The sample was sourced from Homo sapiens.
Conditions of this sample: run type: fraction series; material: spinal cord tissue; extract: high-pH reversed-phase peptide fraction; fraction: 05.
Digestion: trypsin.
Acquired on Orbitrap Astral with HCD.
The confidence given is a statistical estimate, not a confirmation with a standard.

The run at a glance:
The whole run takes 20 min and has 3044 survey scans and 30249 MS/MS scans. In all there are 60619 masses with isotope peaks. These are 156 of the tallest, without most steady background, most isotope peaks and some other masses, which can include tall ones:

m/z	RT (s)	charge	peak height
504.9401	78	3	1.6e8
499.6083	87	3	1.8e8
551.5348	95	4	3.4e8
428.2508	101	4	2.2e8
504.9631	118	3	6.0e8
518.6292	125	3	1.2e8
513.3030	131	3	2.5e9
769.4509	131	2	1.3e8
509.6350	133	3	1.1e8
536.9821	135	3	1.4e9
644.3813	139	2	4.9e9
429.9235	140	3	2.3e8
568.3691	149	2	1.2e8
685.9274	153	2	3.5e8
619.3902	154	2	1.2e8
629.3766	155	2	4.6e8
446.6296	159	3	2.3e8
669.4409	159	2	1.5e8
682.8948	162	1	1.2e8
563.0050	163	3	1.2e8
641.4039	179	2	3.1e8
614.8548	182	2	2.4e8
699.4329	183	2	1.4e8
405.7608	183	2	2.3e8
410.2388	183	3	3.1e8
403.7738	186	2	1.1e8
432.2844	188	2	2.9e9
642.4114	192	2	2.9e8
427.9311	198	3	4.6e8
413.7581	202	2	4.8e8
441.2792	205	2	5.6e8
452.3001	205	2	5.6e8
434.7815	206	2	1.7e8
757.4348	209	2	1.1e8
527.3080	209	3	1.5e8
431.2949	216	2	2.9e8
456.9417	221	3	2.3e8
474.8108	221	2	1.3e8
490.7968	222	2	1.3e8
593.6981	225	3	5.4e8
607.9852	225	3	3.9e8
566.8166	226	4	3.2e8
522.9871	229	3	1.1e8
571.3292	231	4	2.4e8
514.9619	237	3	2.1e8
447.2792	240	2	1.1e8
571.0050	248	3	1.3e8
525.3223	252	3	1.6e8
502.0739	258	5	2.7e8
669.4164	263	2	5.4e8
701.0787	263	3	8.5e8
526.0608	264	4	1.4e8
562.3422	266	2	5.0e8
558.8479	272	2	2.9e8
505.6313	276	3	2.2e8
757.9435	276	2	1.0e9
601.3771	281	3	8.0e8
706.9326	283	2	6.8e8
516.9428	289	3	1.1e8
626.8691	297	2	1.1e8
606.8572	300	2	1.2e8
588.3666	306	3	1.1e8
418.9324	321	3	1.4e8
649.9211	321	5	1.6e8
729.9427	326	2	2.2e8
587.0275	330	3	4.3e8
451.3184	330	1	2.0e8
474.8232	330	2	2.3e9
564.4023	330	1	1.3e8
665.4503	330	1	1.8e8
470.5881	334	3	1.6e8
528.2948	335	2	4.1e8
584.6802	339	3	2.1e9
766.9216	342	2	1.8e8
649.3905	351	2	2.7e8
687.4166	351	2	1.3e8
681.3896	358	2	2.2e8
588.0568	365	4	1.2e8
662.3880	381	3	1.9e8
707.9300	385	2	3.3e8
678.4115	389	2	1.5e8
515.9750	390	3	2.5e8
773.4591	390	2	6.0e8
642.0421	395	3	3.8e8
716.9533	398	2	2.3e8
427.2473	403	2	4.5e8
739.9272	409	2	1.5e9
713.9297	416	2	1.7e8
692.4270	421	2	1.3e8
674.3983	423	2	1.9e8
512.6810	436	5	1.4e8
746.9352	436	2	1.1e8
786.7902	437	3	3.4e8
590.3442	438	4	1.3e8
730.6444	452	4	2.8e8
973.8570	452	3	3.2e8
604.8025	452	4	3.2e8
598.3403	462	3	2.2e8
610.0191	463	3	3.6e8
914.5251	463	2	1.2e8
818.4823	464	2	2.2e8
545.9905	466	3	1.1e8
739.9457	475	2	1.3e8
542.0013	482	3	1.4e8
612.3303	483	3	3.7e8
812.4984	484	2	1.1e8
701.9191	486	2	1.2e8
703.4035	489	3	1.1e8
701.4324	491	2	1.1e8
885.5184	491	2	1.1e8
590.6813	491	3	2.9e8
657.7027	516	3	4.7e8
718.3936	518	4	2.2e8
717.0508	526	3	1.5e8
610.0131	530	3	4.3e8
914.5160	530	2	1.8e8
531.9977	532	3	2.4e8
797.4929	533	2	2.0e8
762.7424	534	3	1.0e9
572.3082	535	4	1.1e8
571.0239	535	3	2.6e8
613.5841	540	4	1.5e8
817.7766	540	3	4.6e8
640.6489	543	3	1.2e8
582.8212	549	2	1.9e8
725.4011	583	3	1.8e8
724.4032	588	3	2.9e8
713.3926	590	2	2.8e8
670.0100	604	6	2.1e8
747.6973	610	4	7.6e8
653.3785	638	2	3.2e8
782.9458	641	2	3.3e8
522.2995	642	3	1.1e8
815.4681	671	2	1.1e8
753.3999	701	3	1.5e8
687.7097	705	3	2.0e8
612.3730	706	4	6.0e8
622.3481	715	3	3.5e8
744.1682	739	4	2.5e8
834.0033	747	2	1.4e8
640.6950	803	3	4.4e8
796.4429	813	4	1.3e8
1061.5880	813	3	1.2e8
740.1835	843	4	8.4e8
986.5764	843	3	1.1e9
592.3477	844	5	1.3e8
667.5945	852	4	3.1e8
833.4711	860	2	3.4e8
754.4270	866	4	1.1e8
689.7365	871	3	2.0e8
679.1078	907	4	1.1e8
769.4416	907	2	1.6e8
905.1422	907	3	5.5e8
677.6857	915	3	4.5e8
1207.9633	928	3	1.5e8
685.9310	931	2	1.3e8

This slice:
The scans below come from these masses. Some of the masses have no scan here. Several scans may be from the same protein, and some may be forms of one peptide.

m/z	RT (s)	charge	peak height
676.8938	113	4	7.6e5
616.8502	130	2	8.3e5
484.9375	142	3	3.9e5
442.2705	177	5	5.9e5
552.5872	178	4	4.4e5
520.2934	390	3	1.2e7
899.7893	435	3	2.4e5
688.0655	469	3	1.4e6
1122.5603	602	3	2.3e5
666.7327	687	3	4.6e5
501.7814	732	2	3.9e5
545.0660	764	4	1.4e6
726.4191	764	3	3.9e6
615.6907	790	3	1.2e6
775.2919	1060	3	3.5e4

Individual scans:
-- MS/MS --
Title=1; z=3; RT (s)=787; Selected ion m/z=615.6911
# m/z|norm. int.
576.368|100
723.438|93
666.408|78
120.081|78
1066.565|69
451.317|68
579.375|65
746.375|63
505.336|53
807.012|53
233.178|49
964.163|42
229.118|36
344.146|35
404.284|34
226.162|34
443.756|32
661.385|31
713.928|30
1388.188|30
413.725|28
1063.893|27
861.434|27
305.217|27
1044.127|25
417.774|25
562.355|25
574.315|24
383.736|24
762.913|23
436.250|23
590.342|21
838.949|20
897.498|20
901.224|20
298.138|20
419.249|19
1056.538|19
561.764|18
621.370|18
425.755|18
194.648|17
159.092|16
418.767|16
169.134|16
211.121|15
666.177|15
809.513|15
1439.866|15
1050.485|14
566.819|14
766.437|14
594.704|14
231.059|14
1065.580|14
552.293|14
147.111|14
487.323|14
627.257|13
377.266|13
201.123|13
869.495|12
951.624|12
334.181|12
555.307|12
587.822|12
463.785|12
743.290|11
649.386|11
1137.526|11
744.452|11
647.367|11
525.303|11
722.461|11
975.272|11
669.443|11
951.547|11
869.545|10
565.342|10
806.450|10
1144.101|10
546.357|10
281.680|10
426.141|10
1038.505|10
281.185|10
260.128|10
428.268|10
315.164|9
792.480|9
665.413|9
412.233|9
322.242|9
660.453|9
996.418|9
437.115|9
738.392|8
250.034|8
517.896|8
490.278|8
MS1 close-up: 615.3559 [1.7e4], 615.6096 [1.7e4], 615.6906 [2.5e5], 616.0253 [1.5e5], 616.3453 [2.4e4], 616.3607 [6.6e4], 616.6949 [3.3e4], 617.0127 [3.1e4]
Candidate: [TMTpro]-VTAFLDDLSQK[TMTpro]
Assignment confidence: 99%
Lower-ranked matches: none in contention
Source protein: Neurolysin, mitochondrial (NLN, Q9BYT8)
Matched peaks:
120.081: F immonium
226.162: y1 2+
281.680: y2-NH3 2+
344.146: internal LDD
404.284: b1
451.317: y1
487.323: b2-H2O
505.336: b2
562.355: y2-NH3
576.368: b3
579.375: y2
649.386: y3-NH3
666.408: y3
723.438: b4
951.547: b6
1066.565: b7

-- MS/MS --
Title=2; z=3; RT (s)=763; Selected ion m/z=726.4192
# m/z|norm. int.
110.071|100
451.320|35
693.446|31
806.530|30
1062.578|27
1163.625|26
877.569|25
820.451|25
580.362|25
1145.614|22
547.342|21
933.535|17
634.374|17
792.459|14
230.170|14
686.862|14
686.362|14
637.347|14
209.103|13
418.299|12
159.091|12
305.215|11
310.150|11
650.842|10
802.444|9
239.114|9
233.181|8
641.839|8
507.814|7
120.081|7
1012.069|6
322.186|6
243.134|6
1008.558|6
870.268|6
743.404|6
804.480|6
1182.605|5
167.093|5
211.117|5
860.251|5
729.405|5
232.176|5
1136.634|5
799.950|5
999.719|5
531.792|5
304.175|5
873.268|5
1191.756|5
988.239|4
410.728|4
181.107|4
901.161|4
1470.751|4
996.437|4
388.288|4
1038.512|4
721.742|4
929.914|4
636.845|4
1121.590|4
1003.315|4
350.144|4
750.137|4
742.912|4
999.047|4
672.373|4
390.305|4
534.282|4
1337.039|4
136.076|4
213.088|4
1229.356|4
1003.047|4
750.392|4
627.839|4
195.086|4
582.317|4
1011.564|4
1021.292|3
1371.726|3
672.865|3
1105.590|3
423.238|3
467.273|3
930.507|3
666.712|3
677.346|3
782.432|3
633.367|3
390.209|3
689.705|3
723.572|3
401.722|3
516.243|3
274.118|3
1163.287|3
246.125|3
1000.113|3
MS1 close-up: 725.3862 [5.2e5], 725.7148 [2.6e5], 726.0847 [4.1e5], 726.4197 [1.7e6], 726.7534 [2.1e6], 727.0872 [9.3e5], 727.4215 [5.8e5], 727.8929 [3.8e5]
Candidate: [TMTpro]-IESWLETHALLEK[TMTpro]
Assignment confidence: 99%
Lower-ranked matches: none in contention
Source protein: (E3-independent) E2 ubiquitin-conjugating enzyme (UBE2O, Q9C0C9)
Matched peaks:
110.071: H immonium
159.091: W immonium
181.107: internal HA-CO
209.103: internal HA
211.117: internal TH-CO
239.114: internal TH
243.134: internal LE
246.125: internal SW-CO
274.118: internal SW
305.215: cleaved tag
310.150: internal THA
322.186: internal HAL
390.305: a1
418.299: b1
423.238: internal THAL
451.320: y1
507.814: y6 2+
516.243: internal ESWL
547.342: b2
580.362: y2
634.374: b3
641.839: b8-H2O 2+
650.842: b8 2+
686.362: b9 2+
686.862: b9 2+ 13C
693.446: y3
742.912: b10 2+
792.459: a4
802.444: b4-H2O
806.530: y4
820.451: b4
877.569: y5
933.535: b5
1062.578: b6
1145.614: b7-H2O
1163.625: b7
1371.726: b9

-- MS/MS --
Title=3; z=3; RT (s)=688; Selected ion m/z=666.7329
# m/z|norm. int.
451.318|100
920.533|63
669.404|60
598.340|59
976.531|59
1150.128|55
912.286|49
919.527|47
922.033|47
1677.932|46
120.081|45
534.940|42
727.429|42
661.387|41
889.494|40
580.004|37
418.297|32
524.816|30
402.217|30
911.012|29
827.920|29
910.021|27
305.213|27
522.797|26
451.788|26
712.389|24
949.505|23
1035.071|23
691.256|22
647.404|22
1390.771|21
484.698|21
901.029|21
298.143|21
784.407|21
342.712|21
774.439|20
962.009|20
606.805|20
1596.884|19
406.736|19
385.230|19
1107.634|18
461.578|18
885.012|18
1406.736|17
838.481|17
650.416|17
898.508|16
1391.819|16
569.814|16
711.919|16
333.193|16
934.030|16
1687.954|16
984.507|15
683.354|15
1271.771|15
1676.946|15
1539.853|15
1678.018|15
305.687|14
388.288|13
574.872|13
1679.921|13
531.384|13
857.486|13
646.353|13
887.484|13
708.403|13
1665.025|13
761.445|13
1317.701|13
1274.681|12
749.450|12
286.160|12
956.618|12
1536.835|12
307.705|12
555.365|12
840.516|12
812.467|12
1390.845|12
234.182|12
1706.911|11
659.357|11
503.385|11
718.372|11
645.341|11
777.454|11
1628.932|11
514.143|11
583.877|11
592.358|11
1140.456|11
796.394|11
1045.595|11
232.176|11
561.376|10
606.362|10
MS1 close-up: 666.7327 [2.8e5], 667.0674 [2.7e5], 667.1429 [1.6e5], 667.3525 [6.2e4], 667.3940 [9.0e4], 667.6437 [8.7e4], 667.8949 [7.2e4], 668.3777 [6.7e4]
Candidate: [TMTpro]-IQDRLDILFEK[TMTpro]
Assignment confidence: 98%
Lower-ranked matches: none in contention
Source protein: Collagen alpha-1(XXVIII) chain (COL28A1, Q2UY09)
Matched peaks:
120.081: F immonium
305.213: cleaved tag
418.297: b1
451.318: y1
661.387: b3
669.404: y8 2+
727.429: y3
774.439: b10 2+
840.516: y4
1045.595: b6
1271.771: b8

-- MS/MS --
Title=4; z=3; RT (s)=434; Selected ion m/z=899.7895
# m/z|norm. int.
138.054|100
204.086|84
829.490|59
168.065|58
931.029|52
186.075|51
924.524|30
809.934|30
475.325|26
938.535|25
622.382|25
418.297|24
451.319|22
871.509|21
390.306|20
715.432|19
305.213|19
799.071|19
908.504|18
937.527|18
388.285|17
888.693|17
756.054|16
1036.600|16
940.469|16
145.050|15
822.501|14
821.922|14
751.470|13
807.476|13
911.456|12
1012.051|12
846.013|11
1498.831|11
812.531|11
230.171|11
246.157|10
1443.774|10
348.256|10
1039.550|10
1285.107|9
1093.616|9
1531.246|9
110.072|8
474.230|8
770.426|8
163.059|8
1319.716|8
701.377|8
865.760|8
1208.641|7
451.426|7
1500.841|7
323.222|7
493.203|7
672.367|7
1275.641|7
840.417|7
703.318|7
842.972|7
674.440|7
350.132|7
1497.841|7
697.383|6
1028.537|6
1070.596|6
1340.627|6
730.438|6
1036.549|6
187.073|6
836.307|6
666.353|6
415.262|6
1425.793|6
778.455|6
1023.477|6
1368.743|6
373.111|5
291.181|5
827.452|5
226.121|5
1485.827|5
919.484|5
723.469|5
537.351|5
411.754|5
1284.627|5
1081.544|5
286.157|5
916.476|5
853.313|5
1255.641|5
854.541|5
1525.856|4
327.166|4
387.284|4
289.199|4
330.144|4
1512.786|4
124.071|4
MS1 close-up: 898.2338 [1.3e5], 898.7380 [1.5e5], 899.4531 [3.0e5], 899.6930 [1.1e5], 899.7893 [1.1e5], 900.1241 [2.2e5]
Candidate: [TMTpro]-LGIYADVGNK[TMTpro], glycosylated (about 1038 Da of glycan, composition uncertain), taking the precursor as the M+1 isotope peak
Assignment confidence: 90%
Lower-ranked matches: none in contention
Source protein: Alpha-galactosidase A (GLA, P06280)
Matched peaks:
138.054: HexNAc fragment
168.065: HexNAc-2H2O
186.075: HexNAc-H2O
204.086: HexNAc
305.213: cleaved tag
350.132: internal YAD
390.306: a1
418.297: b1
451.319: y1
622.382: y3
723.469: a4
751.470: b4
822.501: b5
829.490: Y0 2+
931.029: Y1 2+
937.527: b6
1036.600: b7
1093.616: b8
1275.641: Y5 2+

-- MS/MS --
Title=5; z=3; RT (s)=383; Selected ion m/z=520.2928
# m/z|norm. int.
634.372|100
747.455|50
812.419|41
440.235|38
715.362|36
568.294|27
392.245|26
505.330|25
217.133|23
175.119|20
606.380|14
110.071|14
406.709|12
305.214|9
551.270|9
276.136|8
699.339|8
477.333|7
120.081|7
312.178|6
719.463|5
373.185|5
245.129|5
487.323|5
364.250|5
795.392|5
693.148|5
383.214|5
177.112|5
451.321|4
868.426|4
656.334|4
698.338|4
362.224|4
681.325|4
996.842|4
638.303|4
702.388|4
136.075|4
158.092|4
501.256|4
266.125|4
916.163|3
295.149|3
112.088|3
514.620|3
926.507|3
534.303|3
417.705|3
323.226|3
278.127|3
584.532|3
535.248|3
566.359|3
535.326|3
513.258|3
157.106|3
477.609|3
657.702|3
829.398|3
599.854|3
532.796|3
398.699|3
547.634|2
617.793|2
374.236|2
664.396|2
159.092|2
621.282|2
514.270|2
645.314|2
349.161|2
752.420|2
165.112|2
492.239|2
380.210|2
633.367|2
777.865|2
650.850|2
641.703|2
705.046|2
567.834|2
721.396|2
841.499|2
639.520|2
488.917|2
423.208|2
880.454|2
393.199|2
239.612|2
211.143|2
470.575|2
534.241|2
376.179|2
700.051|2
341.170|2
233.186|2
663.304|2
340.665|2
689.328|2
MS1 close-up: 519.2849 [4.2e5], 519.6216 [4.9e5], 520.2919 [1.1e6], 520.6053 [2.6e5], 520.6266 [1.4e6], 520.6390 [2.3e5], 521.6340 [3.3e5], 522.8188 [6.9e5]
Candidate: [TMTpro]-SLELPFQGAHR
Assignment confidence: 99%
Lower-ranked matches: none in contention
Source protein: Myelin-associated glycoprotein (MAG, P20916)
Matched peaks:
110.071: H immonium
120.081: F immonium
158.092: y1-NH3
175.119: y1
211.143: internal LP
217.133: internal PF-CO
245.129: internal PF
266.125: internal GAH
276.136: y5-NH3 2+
295.149: y2-NH3
305.214: cleaved tag
312.178: y2
364.250: a1
373.185: internal PFQ
383.214: y3
392.245: b1
406.709: y7 2+
423.208: y4-NH3
440.235: y4
477.333: a2
487.323: b2-H2O
505.330: b2
514.620: prec-NH3 3+
551.270: y5-NH3
568.294: y5
606.380: a3
634.372: b3
638.303: internal PFQGAH
698.338: y6-NH3
715.362: y6
719.463: a4
747.455: b4
795.392: y7-NH3
812.419: y7

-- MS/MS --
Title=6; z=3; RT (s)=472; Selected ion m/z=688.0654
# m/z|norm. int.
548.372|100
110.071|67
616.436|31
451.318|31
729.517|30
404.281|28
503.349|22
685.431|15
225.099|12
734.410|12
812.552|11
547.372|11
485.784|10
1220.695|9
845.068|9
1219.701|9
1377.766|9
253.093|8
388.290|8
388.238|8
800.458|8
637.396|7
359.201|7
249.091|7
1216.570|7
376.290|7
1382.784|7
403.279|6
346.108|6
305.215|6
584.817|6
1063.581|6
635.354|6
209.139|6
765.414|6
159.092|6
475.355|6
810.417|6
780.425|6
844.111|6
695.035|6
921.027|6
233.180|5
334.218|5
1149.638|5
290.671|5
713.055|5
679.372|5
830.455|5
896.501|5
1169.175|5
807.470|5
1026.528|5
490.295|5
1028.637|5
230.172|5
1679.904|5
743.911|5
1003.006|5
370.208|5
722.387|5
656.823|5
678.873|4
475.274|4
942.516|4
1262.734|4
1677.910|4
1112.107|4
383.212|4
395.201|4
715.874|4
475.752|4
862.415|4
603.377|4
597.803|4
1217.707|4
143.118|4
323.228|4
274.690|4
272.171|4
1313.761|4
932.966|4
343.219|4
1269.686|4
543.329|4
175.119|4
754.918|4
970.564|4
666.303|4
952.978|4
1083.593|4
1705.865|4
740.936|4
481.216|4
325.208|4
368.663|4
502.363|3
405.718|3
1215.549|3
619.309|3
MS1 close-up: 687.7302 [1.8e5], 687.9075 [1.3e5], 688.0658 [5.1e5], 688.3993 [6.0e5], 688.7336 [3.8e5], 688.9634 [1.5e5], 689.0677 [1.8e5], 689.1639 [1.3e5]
Candidate: [TMTpro]-VVLLM[Oxidation]TDGIDHPK[TMTpro]
Assignment confidence: 99%
Lower-ranked matches: none in contention
Source protein: Collagen alpha-1(XXVIII) chain (COL28A1, Q2UY09)
Matched peaks:
110.071: H immonium
225.099: internal DH-CO
249.091: internal M[Oxidation]T
253.093: internal DH
274.690: y2 2+
305.215: cleaved tag
343.219: y3 2+
376.290: a1
404.281: b1
451.318: y1
475.355: a2
485.784: y6 2+
503.349: b2
548.372: y2
584.817: y8-H2O 2+
616.436: b3
685.431: y3
729.517: b4
780.425: y11 2+
800.458: y4
812.552: b5-CH4SO
970.564: y6
1028.637: b7-CH4SO
1149.638: b8
1262.734: b9
1313.761: b10-CH4SO
1377.766: b10

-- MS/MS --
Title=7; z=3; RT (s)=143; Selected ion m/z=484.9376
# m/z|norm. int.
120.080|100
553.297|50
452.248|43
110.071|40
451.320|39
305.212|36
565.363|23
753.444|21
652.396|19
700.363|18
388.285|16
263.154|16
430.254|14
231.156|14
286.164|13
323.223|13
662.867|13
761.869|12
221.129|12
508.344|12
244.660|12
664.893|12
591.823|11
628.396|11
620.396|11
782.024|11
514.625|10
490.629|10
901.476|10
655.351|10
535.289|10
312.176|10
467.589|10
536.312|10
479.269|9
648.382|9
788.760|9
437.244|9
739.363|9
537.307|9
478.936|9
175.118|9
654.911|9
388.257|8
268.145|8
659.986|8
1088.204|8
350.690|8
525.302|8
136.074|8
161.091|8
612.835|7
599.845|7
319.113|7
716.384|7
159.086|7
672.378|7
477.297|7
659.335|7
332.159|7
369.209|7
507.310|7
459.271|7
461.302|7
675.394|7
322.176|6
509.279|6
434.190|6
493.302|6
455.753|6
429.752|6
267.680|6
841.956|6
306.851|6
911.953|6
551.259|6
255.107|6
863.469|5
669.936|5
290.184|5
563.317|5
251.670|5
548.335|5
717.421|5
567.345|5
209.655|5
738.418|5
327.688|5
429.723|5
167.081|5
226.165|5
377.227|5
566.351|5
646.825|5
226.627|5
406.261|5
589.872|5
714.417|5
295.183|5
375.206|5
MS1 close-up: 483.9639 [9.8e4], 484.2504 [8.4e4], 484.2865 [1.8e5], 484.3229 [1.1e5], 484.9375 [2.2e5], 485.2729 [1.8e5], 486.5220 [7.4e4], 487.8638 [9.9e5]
Candidate: [TMTpro]-M[Oxidation]TFTSNK[TMTpro]
Assignment confidence: 99%
Lower-ranked matches: none in contention
Source protein: Cytosolic acyl coenzyme A thioester hydrolase (ACOT7, O00154) (or a close relative)
Matched peaks:
120.080: F immonium
226.165: y1 2+
305.212: cleaved tag
377.227: y4 2+
451.320: y1
452.248: b1
478.936: prec-H2O 3+
479.269: prec-NH3 3+
525.302: a2
535.289: b2-H2O
548.335: y2-NH3
553.297: b2
565.363: y2
652.396: y3
672.378: a3
700.363: b3
753.444: y4

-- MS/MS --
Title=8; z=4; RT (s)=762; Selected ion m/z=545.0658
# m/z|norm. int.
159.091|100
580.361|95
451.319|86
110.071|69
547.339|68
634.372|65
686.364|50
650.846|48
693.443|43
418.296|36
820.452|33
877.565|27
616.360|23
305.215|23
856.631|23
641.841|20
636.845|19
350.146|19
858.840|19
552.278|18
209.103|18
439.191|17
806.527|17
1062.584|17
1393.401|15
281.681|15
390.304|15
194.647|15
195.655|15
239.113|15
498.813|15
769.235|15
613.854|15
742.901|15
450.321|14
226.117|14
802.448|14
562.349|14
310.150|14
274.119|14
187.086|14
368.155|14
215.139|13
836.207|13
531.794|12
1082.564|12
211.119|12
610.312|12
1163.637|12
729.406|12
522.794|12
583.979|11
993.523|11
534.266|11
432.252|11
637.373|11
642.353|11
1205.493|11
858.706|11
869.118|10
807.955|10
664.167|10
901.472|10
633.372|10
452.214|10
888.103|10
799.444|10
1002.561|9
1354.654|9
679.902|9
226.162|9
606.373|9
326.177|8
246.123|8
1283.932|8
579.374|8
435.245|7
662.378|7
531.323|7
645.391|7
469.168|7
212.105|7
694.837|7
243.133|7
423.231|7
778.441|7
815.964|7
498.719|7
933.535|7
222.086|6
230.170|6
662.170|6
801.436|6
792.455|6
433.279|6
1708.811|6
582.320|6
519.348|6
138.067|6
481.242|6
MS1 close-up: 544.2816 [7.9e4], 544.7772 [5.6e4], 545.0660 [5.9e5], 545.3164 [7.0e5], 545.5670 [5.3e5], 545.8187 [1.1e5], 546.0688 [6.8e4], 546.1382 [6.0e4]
The same neutral mass as scan 2, in a different charge state and at about the same time. The peaks in common include that scan's b8 2+, b9 2+, b10 2+, y1, y2, y3, y4 and y5.
Candidate: [TMTpro]-IESWLETHALLEK[TMTpro]
Assignment confidence: 99%
Lower-ranked matches: none in contention
Source protein: (E3-independent) E2 ubiquitin-conjugating enzyme (UBE2O, Q9C0C9)
Matched peaks:
110.071: H immonium
159.091: W immonium
209.103: internal HA
211.119: internal TH-CO
215.139: internal LE-CO
226.162: y1 2+
239.113: internal TH
243.133: internal LE
246.123: internal SW-CO
274.119: internal SW
281.681: y2-H2O 2+
305.215: cleaved tag
310.150: internal THA
350.146: internal ETH-H2O
368.155: internal ETH
390.304: a1
418.296: b1
423.231: internal THAL
439.191: internal ETHA
451.319: y1
481.242: internal LETH
498.813: y6-H2O 2+
519.348: a2
547.339: b2
562.349: y2-H2O
580.361: y2
606.373: a3
613.854: y8-H2O 2+
616.360: b3-H2O
634.372: b3
641.841: b8-H2O 2+
650.846: b8 2+
686.364: b9 2+
693.443: y3
742.901: b10 2+
792.455: a4
799.444: b11 2+
802.448: b4-H2O
806.527: y4
815.964: y11 2+
820.452: b4
877.565: y5
933.535: b5
1062.584: b6
1163.637: b7

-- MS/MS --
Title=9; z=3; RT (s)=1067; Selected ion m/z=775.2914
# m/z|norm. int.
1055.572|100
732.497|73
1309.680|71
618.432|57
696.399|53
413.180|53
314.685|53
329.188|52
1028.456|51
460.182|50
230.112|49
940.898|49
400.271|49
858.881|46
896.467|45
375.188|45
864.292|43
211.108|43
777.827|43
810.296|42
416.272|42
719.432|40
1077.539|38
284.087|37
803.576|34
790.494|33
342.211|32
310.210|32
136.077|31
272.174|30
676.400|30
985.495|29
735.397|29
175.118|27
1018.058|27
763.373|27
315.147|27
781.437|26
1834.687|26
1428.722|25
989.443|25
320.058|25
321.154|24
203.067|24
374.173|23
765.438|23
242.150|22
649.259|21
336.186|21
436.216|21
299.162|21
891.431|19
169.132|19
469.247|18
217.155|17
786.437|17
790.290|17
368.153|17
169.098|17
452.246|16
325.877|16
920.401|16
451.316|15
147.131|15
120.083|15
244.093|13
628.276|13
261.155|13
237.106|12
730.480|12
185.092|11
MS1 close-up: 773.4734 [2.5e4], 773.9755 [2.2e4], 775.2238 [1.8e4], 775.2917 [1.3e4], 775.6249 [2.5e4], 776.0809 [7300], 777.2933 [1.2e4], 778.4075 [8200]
Candidate: unknown

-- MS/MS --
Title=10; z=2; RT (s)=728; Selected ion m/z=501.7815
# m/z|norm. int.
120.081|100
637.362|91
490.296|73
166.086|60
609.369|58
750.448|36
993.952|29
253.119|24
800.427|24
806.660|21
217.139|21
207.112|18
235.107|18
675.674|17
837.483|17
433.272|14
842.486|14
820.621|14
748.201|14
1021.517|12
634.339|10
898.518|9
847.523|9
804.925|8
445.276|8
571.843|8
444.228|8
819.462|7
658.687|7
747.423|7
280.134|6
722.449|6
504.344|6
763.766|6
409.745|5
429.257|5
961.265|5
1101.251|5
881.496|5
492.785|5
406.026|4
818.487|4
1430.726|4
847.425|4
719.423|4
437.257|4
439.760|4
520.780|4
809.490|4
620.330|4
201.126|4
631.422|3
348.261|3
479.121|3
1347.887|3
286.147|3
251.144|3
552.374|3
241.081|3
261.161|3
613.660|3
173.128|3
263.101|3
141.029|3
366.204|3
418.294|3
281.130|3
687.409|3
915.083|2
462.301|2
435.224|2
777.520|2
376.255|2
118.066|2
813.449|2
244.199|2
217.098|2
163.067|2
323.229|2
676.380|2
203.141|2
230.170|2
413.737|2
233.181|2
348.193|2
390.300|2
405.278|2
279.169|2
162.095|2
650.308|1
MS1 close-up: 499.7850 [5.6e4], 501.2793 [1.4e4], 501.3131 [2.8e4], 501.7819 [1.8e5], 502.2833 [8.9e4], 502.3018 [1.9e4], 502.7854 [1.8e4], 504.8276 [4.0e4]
Candidate: [TMTpro]-AGGFISF
Assignment confidence: 98%
Lower-ranked matches: none in contention
Source protein: Protein phosphatase 1L (PPM1L, Q5SGD2)
Matched peaks:
120.081: F immonium
166.086: y1
173.128: internal IS-CO
201.126: internal IS
235.107: y2-H2O
253.119: y2
261.161: internal FI
348.193: y3-H2O
348.261: a1
366.204: y3
376.255: b1
405.278: a2
433.272: b2
462.301: a3
490.296: b3
492.785: prec-H2O 2+
609.369: a4
637.362: b4
722.449: a5
750.448: b5
809.490: a6
819.462: b6-H2O
837.483: b6

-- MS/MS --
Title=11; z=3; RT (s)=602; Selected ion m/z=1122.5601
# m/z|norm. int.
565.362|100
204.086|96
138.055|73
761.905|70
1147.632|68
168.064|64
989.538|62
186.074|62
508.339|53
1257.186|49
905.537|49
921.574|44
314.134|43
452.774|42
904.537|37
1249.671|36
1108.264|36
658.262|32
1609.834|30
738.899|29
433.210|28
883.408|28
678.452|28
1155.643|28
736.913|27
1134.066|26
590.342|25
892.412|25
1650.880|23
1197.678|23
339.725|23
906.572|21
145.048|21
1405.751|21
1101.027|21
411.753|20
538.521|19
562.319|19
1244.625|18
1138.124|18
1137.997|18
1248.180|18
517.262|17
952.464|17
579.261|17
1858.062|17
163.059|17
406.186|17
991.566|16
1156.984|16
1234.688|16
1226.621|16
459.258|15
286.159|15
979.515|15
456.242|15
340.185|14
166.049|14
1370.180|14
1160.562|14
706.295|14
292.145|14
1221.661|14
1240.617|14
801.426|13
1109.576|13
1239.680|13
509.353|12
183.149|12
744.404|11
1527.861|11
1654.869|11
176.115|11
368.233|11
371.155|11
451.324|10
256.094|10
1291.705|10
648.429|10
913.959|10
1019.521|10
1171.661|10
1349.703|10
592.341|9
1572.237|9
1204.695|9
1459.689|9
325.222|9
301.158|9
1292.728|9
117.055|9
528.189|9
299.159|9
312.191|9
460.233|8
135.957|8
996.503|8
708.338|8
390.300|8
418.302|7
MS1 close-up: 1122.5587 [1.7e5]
Candidate: no peptide assigned

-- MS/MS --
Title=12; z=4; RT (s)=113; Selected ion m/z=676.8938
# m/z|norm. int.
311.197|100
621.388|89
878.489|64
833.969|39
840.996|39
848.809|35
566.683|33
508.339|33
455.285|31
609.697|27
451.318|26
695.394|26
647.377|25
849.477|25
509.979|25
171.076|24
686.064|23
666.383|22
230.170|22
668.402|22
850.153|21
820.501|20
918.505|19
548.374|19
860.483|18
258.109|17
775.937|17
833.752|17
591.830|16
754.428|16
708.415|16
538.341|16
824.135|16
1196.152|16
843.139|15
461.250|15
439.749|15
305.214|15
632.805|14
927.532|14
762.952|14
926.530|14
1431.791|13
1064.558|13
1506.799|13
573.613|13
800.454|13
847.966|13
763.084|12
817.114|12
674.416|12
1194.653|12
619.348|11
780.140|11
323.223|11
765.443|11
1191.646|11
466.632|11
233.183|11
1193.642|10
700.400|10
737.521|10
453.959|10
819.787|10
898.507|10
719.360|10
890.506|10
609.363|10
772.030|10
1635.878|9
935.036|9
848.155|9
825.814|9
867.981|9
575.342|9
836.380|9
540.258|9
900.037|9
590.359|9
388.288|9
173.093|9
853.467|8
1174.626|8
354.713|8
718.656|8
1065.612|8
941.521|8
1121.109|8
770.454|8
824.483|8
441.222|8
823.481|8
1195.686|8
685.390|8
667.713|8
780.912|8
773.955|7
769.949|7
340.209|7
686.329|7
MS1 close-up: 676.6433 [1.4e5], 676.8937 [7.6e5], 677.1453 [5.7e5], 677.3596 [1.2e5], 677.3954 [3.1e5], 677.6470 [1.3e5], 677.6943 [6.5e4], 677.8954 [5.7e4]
Candidate: [TMTpro]-K[TMTpro]GDK[TMTpro]GEIGEP[Oxidation]GSP[Oxidation]GK[TMTpro]
Assignment confidence: 90%
Lower-ranked matches: none in contention
Source protein: Collagen alpha-1(XXVIII) chain (COL28A1, Q2UY09)
Matched peaks:
258.109: internal P[Oxidation]GS
305.214: cleaved tag
311.197: y3 2+
354.713: y4 2+
439.749: y6 2+
451.318: y1
455.285: b3 2+
508.339: y2
509.979: b6 3+
566.683: b8 3+
609.697: b9 3+
621.388: y3
647.377: b10 3+
666.383: b11 3+
695.394: b12 3+
708.415: y4
737.521: b1
765.443: y5
840.996: b8-NH3 2+
860.483: y6-H2O
878.489: y6
898.507: y12 2+
1064.558: y8

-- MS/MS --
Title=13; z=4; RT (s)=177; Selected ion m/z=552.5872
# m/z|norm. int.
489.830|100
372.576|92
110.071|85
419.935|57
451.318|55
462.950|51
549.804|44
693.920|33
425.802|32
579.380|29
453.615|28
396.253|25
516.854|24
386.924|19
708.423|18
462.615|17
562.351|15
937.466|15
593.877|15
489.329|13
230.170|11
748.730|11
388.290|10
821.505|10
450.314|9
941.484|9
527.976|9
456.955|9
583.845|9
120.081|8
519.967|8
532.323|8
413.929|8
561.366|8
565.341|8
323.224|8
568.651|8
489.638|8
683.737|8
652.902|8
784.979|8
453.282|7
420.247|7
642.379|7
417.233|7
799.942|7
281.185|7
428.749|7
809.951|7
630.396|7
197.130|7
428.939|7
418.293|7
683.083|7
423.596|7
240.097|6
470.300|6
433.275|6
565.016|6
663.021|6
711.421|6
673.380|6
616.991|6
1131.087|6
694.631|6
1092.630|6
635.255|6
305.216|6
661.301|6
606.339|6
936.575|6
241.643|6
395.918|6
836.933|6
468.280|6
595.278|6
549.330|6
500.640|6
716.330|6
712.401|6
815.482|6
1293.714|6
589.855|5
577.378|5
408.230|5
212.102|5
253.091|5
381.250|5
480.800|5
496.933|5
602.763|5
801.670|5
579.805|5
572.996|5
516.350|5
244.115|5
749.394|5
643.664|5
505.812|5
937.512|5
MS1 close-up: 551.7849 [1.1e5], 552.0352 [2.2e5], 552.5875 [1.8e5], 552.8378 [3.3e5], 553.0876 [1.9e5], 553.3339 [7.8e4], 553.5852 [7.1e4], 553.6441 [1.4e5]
Candidate: [TMTpro]-K[TMTpro]LQHAAELEQK[TMTpro]
Assignment confidence: 99%
Lower-ranked matches: none in contention
Source protein: Inositol 1,4,5-trisphosphate-gated calcium channel ITPR2 (ITPR2, Q14571)
Matched peaks:
110.071: H immonium
305.216: cleaved tag
372.576: b4 3+
396.253: b5 3+
419.935: b6 3+
425.802: b2 2+
451.318: y1
462.950: b7 3+
489.830: b3 2+
500.640: b8 3+
561.366: y2-H2O
562.351: y2-NH3
579.380: y2
593.877: b5 2+
606.339: y8-H2O 2+
693.920: b7 2+
708.423: y3
821.505: y4
1092.630: y7

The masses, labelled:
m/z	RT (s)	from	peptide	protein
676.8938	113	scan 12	[TMTpro]-K[TMTpro]GDK[TMTpro]GEIGEP[Oxidation]GSP[Oxidation]GK[TMTpro]	COL28A1
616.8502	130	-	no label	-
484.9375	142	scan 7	[TMTpro]-M[Oxidation]TFTSNK[TMTpro]	ACOT7 (or a close relative)
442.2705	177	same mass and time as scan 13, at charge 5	[TMTpro]-K[TMTpro]LQHAAELEQK[TMTpro]	ITPR2
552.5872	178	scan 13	[TMTpro]-K[TMTpro]LQHAAELEQK[TMTpro]	ITPR2
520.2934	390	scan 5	[TMTpro]-SLELPFQGAHR	MAG
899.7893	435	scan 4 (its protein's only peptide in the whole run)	[TMTpro]-LGIYADVGNK[TMTpro] plus an N-glycan near 1038 Da; its composition is open, taking the precursor as the M+1 isotope peak	GLA (rests on one peptide)
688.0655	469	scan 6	[TMTpro]-VVLLM[Oxidation]TDGIDHPK[TMTpro]	COL28A1
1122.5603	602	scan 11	no label	-
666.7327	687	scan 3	[TMTpro]-IQDRLDILFEK[TMTpro]	COL28A1
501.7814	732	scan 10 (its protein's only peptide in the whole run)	[TMTpro]-AGGFISF	PPM1L (rests on one peptide)
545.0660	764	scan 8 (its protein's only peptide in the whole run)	[TMTpro]-IESWLETHALLEK[TMTpro]	UBE2O (rests on one peptide)
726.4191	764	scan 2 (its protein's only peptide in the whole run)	[TMTpro]-IESWLETHALLEK[TMTpro]	UBE2O (rests on one peptide)
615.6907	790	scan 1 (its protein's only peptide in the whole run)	[TMTpro]-VTAFLDDLSQK[TMTpro]	NLN (rests on one peptide)
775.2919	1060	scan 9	no label	-

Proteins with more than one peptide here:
- Scans 3, 6 and 12: 3 peptides of Collagen alpha-1(XXVIII) chain (COL28A1, Q2UY09). These scans cover residues 155-167, 223-233 and 747-761 of its 1125 residues.